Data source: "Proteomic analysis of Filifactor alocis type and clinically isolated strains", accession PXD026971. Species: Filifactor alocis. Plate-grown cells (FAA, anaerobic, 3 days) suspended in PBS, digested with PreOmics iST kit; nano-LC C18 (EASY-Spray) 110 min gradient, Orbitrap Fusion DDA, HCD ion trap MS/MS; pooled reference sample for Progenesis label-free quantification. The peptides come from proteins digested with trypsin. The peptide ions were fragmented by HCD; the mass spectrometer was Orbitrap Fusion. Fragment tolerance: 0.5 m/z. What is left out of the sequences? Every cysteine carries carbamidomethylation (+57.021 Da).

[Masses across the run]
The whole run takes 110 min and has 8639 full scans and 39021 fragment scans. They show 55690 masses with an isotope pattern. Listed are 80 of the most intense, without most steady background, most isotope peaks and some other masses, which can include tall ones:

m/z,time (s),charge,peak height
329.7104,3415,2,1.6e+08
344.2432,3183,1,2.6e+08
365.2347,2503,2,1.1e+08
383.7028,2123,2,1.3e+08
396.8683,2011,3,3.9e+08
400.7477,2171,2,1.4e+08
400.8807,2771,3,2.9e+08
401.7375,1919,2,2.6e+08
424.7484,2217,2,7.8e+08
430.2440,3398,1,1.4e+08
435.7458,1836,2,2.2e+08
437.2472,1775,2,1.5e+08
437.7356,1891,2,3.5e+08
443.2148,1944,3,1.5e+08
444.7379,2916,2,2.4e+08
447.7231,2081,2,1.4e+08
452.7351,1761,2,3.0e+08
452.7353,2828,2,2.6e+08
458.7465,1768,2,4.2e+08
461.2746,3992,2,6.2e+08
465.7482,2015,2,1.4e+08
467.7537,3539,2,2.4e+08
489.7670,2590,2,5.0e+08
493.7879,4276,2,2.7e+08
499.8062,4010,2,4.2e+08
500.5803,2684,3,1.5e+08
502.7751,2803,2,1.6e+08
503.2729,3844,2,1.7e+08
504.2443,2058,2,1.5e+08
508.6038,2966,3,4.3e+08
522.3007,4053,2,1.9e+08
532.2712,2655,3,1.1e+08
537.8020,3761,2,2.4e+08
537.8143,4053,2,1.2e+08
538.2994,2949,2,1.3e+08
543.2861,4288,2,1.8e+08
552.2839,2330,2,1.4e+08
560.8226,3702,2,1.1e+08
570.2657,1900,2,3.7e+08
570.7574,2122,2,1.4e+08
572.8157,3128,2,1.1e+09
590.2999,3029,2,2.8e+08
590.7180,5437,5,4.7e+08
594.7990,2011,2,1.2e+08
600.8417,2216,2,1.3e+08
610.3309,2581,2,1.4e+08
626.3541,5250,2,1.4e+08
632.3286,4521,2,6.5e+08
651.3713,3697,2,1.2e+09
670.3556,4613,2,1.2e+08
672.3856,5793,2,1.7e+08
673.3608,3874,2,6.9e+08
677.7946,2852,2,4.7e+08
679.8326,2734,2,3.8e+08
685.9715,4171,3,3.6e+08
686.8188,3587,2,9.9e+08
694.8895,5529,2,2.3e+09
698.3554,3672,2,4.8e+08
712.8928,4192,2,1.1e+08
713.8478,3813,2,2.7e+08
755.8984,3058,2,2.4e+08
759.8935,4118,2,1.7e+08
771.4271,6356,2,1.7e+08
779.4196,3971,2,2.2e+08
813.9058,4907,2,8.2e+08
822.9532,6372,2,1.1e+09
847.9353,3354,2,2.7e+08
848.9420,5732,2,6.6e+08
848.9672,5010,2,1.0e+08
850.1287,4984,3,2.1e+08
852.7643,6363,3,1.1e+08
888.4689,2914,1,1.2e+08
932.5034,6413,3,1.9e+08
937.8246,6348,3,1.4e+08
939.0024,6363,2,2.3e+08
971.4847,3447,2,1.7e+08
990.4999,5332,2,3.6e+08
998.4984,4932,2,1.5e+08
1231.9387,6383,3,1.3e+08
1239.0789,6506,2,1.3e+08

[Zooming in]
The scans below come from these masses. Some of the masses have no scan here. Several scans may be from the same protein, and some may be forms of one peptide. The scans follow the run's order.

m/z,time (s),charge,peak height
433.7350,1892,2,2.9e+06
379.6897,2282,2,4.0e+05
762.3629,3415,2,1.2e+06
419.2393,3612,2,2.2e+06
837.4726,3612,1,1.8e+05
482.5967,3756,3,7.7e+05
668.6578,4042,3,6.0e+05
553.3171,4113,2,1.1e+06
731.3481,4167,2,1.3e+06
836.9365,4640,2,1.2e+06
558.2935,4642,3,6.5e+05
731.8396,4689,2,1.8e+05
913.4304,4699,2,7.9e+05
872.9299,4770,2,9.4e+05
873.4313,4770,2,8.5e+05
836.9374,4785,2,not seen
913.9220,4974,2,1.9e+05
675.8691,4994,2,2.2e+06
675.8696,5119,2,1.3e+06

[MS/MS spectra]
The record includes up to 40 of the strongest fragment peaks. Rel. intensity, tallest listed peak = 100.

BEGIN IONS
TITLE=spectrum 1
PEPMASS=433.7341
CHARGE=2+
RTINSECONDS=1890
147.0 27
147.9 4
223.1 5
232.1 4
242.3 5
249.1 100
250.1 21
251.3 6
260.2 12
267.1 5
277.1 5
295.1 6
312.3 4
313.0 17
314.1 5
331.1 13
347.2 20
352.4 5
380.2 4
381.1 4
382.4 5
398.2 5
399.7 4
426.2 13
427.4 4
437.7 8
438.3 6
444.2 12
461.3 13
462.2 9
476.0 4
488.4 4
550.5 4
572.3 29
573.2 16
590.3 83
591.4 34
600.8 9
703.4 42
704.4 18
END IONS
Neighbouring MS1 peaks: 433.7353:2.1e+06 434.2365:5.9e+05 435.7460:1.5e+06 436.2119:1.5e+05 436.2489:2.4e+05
Putative peptide: YIENSLK (firm, 98%)
Peak annotations: 249.1 (a2) | 590.3 (y5) | 703.4 (y6) | 591.4 (y5 13C) | 572.3 (y5-H2O) | 147.0 (y1) | 347.2 (y3) | 704.4 (y6 13C) | 461.3 (y4) | 444.2 (y4-NH3) | 260.2 (y2) | 277.1 (b2) | 352.4 (y6^2)

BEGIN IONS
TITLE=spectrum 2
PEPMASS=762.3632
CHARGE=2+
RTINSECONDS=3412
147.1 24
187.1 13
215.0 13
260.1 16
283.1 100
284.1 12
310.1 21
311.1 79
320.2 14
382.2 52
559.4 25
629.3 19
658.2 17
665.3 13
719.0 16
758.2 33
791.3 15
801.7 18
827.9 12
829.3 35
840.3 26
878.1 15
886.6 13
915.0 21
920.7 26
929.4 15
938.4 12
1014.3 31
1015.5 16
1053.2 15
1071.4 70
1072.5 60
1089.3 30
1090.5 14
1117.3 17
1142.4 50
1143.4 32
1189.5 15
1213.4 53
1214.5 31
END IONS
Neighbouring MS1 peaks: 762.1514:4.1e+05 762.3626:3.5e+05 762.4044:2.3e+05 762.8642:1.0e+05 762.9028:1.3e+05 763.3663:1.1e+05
Putative peptide: YFAAGGQAEGYVYK (firm, 99%)
Peak annotations: 283.1 (a2) | 311.1 (b2) | 1071.4 (y10) | 1072.5 (y10 13C) | 1213.4 (y12) | 382.2 (b3) | 1142.4 (y11) | 829.3 (y7) | 758.2 (y6) | 1143.4 (y11 13C) | 1014.3 (y9) | 147.1 (y1) | 310.1 (y2) | 629.3 (y5) | 1015.5 (y9 13C)

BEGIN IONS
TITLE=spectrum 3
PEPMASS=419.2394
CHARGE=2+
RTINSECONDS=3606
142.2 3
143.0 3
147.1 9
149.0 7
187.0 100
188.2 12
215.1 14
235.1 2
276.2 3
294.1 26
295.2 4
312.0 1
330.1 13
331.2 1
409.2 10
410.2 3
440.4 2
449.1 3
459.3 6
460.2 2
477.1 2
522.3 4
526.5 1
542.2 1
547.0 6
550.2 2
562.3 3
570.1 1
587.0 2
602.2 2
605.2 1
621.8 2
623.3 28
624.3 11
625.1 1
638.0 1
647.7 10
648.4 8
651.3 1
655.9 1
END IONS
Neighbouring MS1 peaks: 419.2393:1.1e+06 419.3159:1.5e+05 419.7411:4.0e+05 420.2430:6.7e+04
Putative peptide: TITLDFK (firm, 99%)
Peak annotations: 187.0 (a2) | 623.3 (y5) | 294.1 (y2) | 215.1 (b2) | 624.3 (y5 13C) | 409.2 (y3) | 147.1 (y1) | 522.3 (y4) | 276.2 (y2-H2O)

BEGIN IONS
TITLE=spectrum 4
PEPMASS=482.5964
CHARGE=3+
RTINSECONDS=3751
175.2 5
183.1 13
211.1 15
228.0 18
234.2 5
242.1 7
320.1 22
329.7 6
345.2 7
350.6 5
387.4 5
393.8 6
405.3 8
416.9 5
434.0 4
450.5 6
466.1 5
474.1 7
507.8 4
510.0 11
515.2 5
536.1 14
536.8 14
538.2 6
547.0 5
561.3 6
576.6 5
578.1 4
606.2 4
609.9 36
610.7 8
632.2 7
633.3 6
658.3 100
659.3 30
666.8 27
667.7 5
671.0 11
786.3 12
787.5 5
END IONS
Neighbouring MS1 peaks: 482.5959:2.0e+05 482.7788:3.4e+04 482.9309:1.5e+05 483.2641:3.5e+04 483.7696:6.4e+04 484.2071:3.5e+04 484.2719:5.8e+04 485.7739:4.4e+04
Putative peptide: LNFGDLKPSEGLR (firm, 99%)
Peak annotations: 658.3 (y6) | 609.9 (y11^2) | 659.3 (y6 13C) | 666.8 (y12^2) | 228.0 (b2) | 211.1 (b2-NH3) | 536.1 (y10^2) | 786.3 (y7) | 345.2 (y3) | 561.3 (y5) | 393.8 (y7^2) | 329.7 (y6^2) | 547.0 (b5) | 175.2 (y1) | 787.5 (y7 13C) | 507.8 (y9^2)

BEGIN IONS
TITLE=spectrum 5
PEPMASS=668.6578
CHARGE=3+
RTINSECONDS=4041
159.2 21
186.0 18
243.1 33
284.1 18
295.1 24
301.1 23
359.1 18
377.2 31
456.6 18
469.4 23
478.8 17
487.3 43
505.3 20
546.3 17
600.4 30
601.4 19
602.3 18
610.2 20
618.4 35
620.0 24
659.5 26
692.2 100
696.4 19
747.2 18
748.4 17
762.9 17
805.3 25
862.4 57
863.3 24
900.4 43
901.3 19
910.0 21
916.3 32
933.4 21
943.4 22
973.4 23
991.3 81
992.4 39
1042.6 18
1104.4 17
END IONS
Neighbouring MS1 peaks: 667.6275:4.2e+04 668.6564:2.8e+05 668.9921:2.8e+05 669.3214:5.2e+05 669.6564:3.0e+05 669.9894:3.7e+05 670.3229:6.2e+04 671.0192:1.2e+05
Putative peptide: GQDIKN[Deamidated]GWLEDELQTEK (good, 90%)
Peak annotations: 991.3 (y8) | 862.4 (y7) | 487.3 (y8-H2O^2 or y4-H2O) | 900.4 (b8) | 992.4 (y8 13C) | 618.4 (y5) | 377.2 (y3) | 600.4 (y5-H2O) | 863.3 (y7 13C) | 301.1 (b3) | 973.4 (y8-H2O) | 910.0 (y15^2) | 159.2 (imm(W)) | 505.3 (y4) | 901.3 (b8 13C) | 696.4 (b7-H2O) | 359.1 (y3-H2O) | 747.2 (y6) | 186.0 (b2) | 284.1 (b3-NH3) | 1104.4 (y9)

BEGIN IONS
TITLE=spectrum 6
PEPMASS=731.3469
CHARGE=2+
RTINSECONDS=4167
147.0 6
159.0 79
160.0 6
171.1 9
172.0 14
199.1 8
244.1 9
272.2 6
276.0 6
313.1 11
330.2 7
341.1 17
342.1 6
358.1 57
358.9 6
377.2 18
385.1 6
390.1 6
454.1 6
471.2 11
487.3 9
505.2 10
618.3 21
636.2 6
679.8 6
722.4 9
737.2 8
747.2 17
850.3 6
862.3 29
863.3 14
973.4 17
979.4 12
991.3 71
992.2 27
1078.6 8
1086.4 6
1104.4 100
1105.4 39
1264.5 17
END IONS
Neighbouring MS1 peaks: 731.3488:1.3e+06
Against scan 5, this peptide measures about 542.27 Da lighter. Recurring here: scan 5's y3, y4, y5, y6, y7, y8 and y9. Shifted by that mass: scan 5's b8 to 358.1 (b3 here).
Putative peptide: NGWLEDELQTEK (firm, 99%)
Peak annotations: 1104.4 (y9) | 159.0 (imm(W)) | 991.3 (y8) | 358.1 (b3) | 1105.4 (y9 13C) | 862.3 (y7) | 992.2 (y8 13C) | 618.3 (y5) | 377.2 (y3) | 747.2 (y6) | 973.4 (y8-H2O) | 341.1 (b3-NH3) | 172.0 (b2) | 863.3 (y7 13C) | 471.2 (b4) | 505.2 (y4) | 487.3 (y4-H2O or y8-H2O^2) | 722.4 (precursor-H2O^2) | 330.2 (a3) | 276.0 (y2) | 1086.4 (y9-H2O) | 358.9 (b3 13C) | 454.1 (b4-NH3) | 147.0 (y1)

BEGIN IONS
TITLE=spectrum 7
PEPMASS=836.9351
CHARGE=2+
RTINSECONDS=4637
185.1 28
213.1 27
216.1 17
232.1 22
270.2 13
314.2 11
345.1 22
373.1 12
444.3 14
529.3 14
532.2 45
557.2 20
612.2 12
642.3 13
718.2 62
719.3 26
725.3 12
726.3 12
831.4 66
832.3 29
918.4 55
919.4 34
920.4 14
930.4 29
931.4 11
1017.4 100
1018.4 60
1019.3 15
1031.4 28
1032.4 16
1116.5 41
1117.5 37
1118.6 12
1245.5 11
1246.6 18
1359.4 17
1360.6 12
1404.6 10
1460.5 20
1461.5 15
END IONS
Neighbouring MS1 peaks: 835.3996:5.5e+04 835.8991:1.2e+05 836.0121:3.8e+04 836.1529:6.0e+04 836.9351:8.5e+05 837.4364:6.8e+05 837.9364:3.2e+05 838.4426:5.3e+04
Putative peptide: LVTNEVSVIWGQDGR (firm, 99%)
Peak annotations: 1017.4 (y9) | 831.4 (y7) | 718.2 (y6) | 1018.4 (y9 13C) | 532.2 (y5) | 1116.5 (y10) | 832.3 (y7 13C) | 930.4 (y8) | 185.1 (a2) | 213.1 (b2) | 719.3 (y6 13C) | 232.1 (y2) | 557.2 (b5) | 1460.5 (y13) | 1461.5 (y13 13C) | 529.3 (a5) | 725.3 (b7-H2O) | 931.4 (y8 13C) | 314.2 (b3) | 1245.5 (y11)

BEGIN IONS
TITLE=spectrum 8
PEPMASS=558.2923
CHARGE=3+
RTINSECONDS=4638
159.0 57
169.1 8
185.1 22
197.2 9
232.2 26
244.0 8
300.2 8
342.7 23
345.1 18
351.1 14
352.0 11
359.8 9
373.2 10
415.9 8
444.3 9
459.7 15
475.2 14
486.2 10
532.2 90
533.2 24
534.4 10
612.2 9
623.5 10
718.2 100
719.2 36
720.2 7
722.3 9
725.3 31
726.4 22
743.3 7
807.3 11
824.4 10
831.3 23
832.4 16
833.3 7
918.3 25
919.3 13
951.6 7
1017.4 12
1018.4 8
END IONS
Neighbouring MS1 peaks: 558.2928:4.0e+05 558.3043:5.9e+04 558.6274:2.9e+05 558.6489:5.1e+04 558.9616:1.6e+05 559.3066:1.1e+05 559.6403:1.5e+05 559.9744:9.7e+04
The same neutral mass as scan 7, in a different charge state and at about the same time. Recurring here: that scan's y2, y5, y6, y7 and y9.
Putative peptide: LVTNEVSVIWGQDGR (firm, 99%)
Peak annotations: 718.2 (y6) | 532.2 (y5) | 159.0 (imm(W)) | 719.2 (y6 13C) | 725.3 (b7-H2O) | 232.2 (y2) | 533.2 (y5 13C) | 831.3 (y7) | 185.1 (a2) | 832.4 (y7 13C) | 475.2 (y4) | 1017.4 (y9) | 623.5 (y11^2) | 824.4 (b8-H2O) | 359.8 (y6^2) | 1018.4 (y9 13C) | 743.3 (b7)

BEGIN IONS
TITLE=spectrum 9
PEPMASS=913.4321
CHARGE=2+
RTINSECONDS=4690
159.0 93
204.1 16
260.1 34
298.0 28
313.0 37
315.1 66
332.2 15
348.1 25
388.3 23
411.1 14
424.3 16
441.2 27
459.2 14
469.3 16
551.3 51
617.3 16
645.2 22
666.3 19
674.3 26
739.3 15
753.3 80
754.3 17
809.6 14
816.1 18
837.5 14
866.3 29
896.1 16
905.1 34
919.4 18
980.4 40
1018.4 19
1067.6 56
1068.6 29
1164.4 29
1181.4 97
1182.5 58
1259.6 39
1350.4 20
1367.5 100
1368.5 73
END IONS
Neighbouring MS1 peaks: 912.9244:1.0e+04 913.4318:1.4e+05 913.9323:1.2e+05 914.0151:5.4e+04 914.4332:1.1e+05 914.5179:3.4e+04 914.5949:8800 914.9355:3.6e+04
Putative peptide: GSWQWNSNISDYQLK (firm, 99%)
Peak annotations: 1367.5 (y11) | 1181.4 (y10) | 159.0 (imm(W)) | 753.3 (y6) | 1368.5 (y11 13C) | 1182.5 (y10 13C) | 1067.6 (y9) | 551.3 (y4) | 980.4 (y8) | 313.0 (b3-H2O) | 260.1 (y2) | 1164.4 (y10-NH3) | 1068.6 (y9 13C) | 866.3 (y7) | 441.2 (b4-H2O) | 388.3 (y3) | 645.2 (b5) | 666.3 (y5) | 754.3 (y6 13C) | 617.3 (a5) | 739.3 (y12-H2O^2) | 459.2 (b4)

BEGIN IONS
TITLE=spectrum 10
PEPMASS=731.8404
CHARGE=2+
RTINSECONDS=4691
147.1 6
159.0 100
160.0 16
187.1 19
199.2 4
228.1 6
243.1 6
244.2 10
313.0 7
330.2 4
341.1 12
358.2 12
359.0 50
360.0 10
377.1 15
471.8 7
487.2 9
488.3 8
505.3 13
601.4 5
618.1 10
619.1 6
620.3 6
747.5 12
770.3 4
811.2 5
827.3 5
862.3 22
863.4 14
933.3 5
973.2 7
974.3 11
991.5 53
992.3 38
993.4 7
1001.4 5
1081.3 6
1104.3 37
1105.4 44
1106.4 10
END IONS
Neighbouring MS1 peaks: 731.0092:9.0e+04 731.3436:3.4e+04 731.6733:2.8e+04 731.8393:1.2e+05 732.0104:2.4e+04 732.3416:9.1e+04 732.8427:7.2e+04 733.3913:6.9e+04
Compared with scan 6, this peptide measures about 0.99 Da heavier. Recurring here: that scan's y1, y3, y4, y5, y6, y7, y8 and y9.
Putative peptide: N[Deamidated]GWLEDELQTEK (firm, 98%)
Peak annotations: 159.0 (imm(W)) | 991.5 (y8) | 359.0 (b3) | 992.3 (y8 13C) | 1104.3 (y9) | 862.3 (y7) | 377.1 (y3) | 863.4 (y7 13C) | 505.3 (y4) | 341.1 (b3-H2O) | 747.5 (y6) | 974.3 (y8-NH3) | 618.1 (y5) | 360.0 (b3 13C) | 487.2 (y4-H2O or y8-H2O^2) | 973.2 (y8-H2O) | 147.1 (y1) | 827.3 (b7-H2O)

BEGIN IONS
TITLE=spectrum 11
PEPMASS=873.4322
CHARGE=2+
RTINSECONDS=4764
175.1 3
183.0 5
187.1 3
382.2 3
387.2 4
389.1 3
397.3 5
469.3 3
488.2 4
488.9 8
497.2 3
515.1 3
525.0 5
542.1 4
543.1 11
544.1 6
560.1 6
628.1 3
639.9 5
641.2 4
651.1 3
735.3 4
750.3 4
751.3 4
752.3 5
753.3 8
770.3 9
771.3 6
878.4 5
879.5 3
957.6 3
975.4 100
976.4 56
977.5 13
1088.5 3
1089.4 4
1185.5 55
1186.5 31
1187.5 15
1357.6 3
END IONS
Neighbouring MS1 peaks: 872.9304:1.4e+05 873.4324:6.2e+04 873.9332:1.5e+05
Putative peptide: GEDSGNPLPGATFDVIR selected as M+1 (firm, 99%)
Peak annotations: 975.4 (y9) | 976.4 (y9 13C) | 1185.5 (y11) | 1186.5 (y11 13C) | 543.1 (b6-NH3) | 770.3 (b8) | 753.3 (b8-NH3) | 560.1 (b6) | 752.3 (b8-H2O) | 878.4 (y8) | 387.2 (y3) | 488.2 (y9^2) | 750.3 (y6) | 542.1 (b6-H2O) | 187.1 (b2) | 879.5 (y8 13C) | 175.1 (y1) | 1088.5 (y10) | 389.1 (b4)

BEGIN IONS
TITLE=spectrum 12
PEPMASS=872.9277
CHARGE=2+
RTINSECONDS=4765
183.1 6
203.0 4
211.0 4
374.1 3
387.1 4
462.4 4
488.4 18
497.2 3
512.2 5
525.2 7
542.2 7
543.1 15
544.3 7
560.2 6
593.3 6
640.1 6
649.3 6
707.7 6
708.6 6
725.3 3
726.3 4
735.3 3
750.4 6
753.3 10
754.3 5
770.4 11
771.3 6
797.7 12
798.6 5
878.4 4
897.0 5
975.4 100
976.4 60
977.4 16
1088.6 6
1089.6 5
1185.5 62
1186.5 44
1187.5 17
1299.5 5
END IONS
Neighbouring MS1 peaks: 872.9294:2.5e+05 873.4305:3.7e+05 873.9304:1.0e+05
Putative peptide: GEDSGNPLPGATFDVIR (firm, 99%)
Peak annotations: 975.4 (y9) | 1185.5 (y11) | 976.4 (y9 13C) | 1186.5 (y11 13C) | 488.4 (y9^2) | 543.1 (b6-NH3) | 770.4 (b8) | 753.3 (b8-NH3) | 542.2 (b6-H2O) | 750.4 (y6) | 649.3 (y5) | 771.3 (b8 13C) | 560.2 (b6) | 593.3 (y11^2) | 640.1 (b7-NH3) | 1088.6 (y10) | 1089.6 (y10 13C) | 754.3 (b8-NH3 13C) | 1299.5 (y12) | 878.4 (y8) | 387.1 (y3)

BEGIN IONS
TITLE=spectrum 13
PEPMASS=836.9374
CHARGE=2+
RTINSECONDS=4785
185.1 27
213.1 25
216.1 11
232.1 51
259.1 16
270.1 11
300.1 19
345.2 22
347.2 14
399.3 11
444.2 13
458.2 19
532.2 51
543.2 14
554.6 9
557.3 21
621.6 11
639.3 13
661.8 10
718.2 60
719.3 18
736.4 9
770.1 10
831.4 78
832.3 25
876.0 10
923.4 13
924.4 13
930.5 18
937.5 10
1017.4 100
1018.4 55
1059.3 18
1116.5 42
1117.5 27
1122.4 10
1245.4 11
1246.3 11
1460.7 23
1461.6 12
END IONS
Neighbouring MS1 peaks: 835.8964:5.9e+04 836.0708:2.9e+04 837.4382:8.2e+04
Same precursor as scan 7, but 2 min later. Recurring here: scan 7's y5, y6, y7, y8, y9, y10, y11 and y13.
Putative peptide: LVTNEVSVIWGQDGR (firm, 99%)
Peak annotations: 1017.4 (y9) | 831.4 (y7) | 718.2 (y6) | 1018.4 (y9 13C) | 232.1 (y2) | 532.2 (y5) | 1116.5 (y10) | 185.1 (a2) | 1117.5 (y10 13C) | 213.1 (b2) | 832.3 (y7 13C) | 1460.7 (y13) | 557.3 (b5) | 458.2 (y4-NH3) | 930.5 (y8) | 719.3 (y6 13C) | 347.2 (y3) | 639.3 (b6-NH3) | 1461.6 (y13 13C) | 1245.4 (y11) | 937.5 (b9-H2O)

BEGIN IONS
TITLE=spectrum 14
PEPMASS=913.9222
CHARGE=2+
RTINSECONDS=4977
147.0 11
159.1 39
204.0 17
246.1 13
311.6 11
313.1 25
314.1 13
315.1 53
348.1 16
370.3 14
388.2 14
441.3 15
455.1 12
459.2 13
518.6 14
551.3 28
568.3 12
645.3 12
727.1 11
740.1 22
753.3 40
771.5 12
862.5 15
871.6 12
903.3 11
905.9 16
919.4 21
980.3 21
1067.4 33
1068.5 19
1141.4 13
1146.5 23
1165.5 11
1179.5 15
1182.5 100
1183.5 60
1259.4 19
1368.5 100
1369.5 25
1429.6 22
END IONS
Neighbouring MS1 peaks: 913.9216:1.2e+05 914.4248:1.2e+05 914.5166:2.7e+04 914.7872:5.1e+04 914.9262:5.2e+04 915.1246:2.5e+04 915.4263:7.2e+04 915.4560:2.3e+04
Compared with scan 9, the neutral mass is about 0.98 Da heavier. The peaks in common include that scan's b4, b5, y3, y4, y6, y8 and y9.
Putative peptide: GSWQWN[Deamidated]SNISDYQLK (fair, 75%); alternatively GSWQWNSN[Deamidated]ISDYQLK (speculative, 20%)
Peak annotations for the first candidate: 1182.5 (y10) | 1368.5 (y11) | 1183.5 (y10 13C) | 753.3 (y6) | 159.1 (imm(W)) | 1067.4 (y9) | 551.3 (y4) | 313.1 (b3-H2O) | 1369.5 (y11 13C) | 980.3 (y8) | 1068.5 (y9 13C) | 1259.4 (b11-NH3) | 905.9 (precursor-NH3^2) | 388.2 (y3) | 370.3 (y3-H2O) | 459.2 (b4) | 645.3 (b5) | 1165.5 (y10-NH3) | 147.0 (y1)

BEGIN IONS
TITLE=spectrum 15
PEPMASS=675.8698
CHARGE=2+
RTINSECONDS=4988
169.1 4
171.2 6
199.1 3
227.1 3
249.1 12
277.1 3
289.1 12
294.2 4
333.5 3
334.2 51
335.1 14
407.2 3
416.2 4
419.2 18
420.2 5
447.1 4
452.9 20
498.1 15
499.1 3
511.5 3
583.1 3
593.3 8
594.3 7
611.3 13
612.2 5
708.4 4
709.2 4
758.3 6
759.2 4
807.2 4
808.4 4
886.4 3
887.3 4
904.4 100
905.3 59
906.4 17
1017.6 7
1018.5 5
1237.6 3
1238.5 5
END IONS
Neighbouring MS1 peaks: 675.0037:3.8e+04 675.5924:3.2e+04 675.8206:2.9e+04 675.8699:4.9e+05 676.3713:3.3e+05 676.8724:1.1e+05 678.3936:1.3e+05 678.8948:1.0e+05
Putative peptide: IGYIPVDGEIFK (firm, 99%)
Peak annotations: 904.4 (y8) | 905.3 (y8 13C) | 334.2 (b3) | 452.9 (y8^2) | 419.2 (a4) | 593.3 (y5) | 1017.6 (y9) | 171.2 (b2) | 758.3 (b7) | 1018.5 (y9 13C) | 708.4 (y6) | 294.2 (y2) | 447.1 (b4) | 887.3 (y8-NH3) | 759.2 (b7 13C) | 886.4 (y8-H2O) | 277.1 (y2-NH3) | 1237.6 (y11) | 407.2 (y3)

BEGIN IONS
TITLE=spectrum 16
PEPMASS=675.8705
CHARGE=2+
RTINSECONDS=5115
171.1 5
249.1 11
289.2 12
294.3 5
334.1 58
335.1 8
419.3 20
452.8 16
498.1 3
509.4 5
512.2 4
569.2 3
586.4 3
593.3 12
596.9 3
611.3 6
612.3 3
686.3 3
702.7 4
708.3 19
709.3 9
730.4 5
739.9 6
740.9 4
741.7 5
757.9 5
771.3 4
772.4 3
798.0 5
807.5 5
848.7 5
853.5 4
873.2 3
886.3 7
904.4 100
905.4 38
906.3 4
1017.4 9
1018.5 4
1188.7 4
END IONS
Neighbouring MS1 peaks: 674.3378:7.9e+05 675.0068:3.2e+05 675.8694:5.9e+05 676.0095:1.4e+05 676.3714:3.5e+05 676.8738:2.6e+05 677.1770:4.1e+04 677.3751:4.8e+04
Same precursor as scan 15, but 2 min later. Shared peaks include scan 15's b2, b3, y2, y5, y6, y8, y8^2 and y9.
Putative peptide: IGYIPVDGEIFK (firm, 99%)
Peak annotations: 904.4 (y8) | 334.1 (b3) | 905.4 (y8 13C) | 419.3 (a4) | 708.3 (y6) | 452.8 (y8^2) | 593.3 (y5) | 709.3 (y6 13C) | 1017.4 (y9) | 886.3 (y8-H2O) | 807.5 (y7) | 509.4 (y9^2) | 294.3 (y2) | 730.4 (a7) | 171.1 (b2) | 1018.5 (y9 13C)

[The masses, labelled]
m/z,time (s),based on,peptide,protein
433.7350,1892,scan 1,YIENSLK,LPXTG-motif cell wall anchor domain protein (E8RK80)
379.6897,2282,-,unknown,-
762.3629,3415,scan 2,YFAAGGQAEGYVYK,LPXTG-motif cell wall anchor domain protein (E8RK80)
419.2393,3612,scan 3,TITLDFK,LPXTG-motif cell wall anchor domain protein (E8RK80)
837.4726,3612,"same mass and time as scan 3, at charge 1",TITLDFK,LPXTG-motif cell wall anchor domain protein (E8RK80)
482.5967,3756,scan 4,LNFGDLKPSEGLR,LPXTG-motif cell wall anchor domain protein (E8RK80)
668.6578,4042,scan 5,GQDIKN[Deamidated]GWLEDELQTEK,LPXTG-motif cell wall anchor domain protein (E8RK80)
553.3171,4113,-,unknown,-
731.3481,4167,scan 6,NGWLEDELQTEK,LPXTG-motif cell wall anchor domain protein (E8RK80)
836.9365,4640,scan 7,LVTNEVSVIWGQDGR,LPXTG-motif cell wall anchor domain protein (E8RK80)
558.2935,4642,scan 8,LVTNEVSVIWGQDGR,LPXTG-motif cell wall anchor domain protein (E8RK80)
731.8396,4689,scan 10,N[Deamidated]GWLEDELQTEK,LPXTG-motif cell wall anchor domain protein (E8RK80)
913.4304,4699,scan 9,GSWQWNSNISDYQLK,LPXTG-motif cell wall anchor domain protein (E8RK80)
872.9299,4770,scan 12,GEDSGNPLPGATFDVIR,LPXTG-motif cell wall anchor domain protein (E8RK80)
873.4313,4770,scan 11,GEDSGNPLPGATFDVIR selected as M+1,LPXTG-motif cell wall anchor domain protein (E8RK80)
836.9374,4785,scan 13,LVTNEVSVIWGQDGR,LPXTG-motif cell wall anchor domain protein (E8RK80)
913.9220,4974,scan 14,GSWQWN[Deamidated]SNISDYQLK (site uncertain),LPXTG-motif cell wall anchor domain protein (E8RK80)
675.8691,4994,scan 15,IGYIPVDGEIFK,LPXTG-motif cell wall anchor domain protein (E8RK80)
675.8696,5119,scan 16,IGYIPVDGEIFK,LPXTG-motif cell wall anchor domain protein (E8RK80)

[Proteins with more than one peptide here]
- Scans 1, 2, 3, 4, 5, 6, 7, 8, 9, 10, 11, 12, 13, 14, 15 and 16: 10 peptides of LPXTG-motif cell wall anchor domain protein (HMPREF0389_01750, E8RK80). These scans cover residues 149-155, 203-219, 222-228, 232-246, 250-264, 268-280, 287-298, 319-332 and 339-355 of its 886 residues.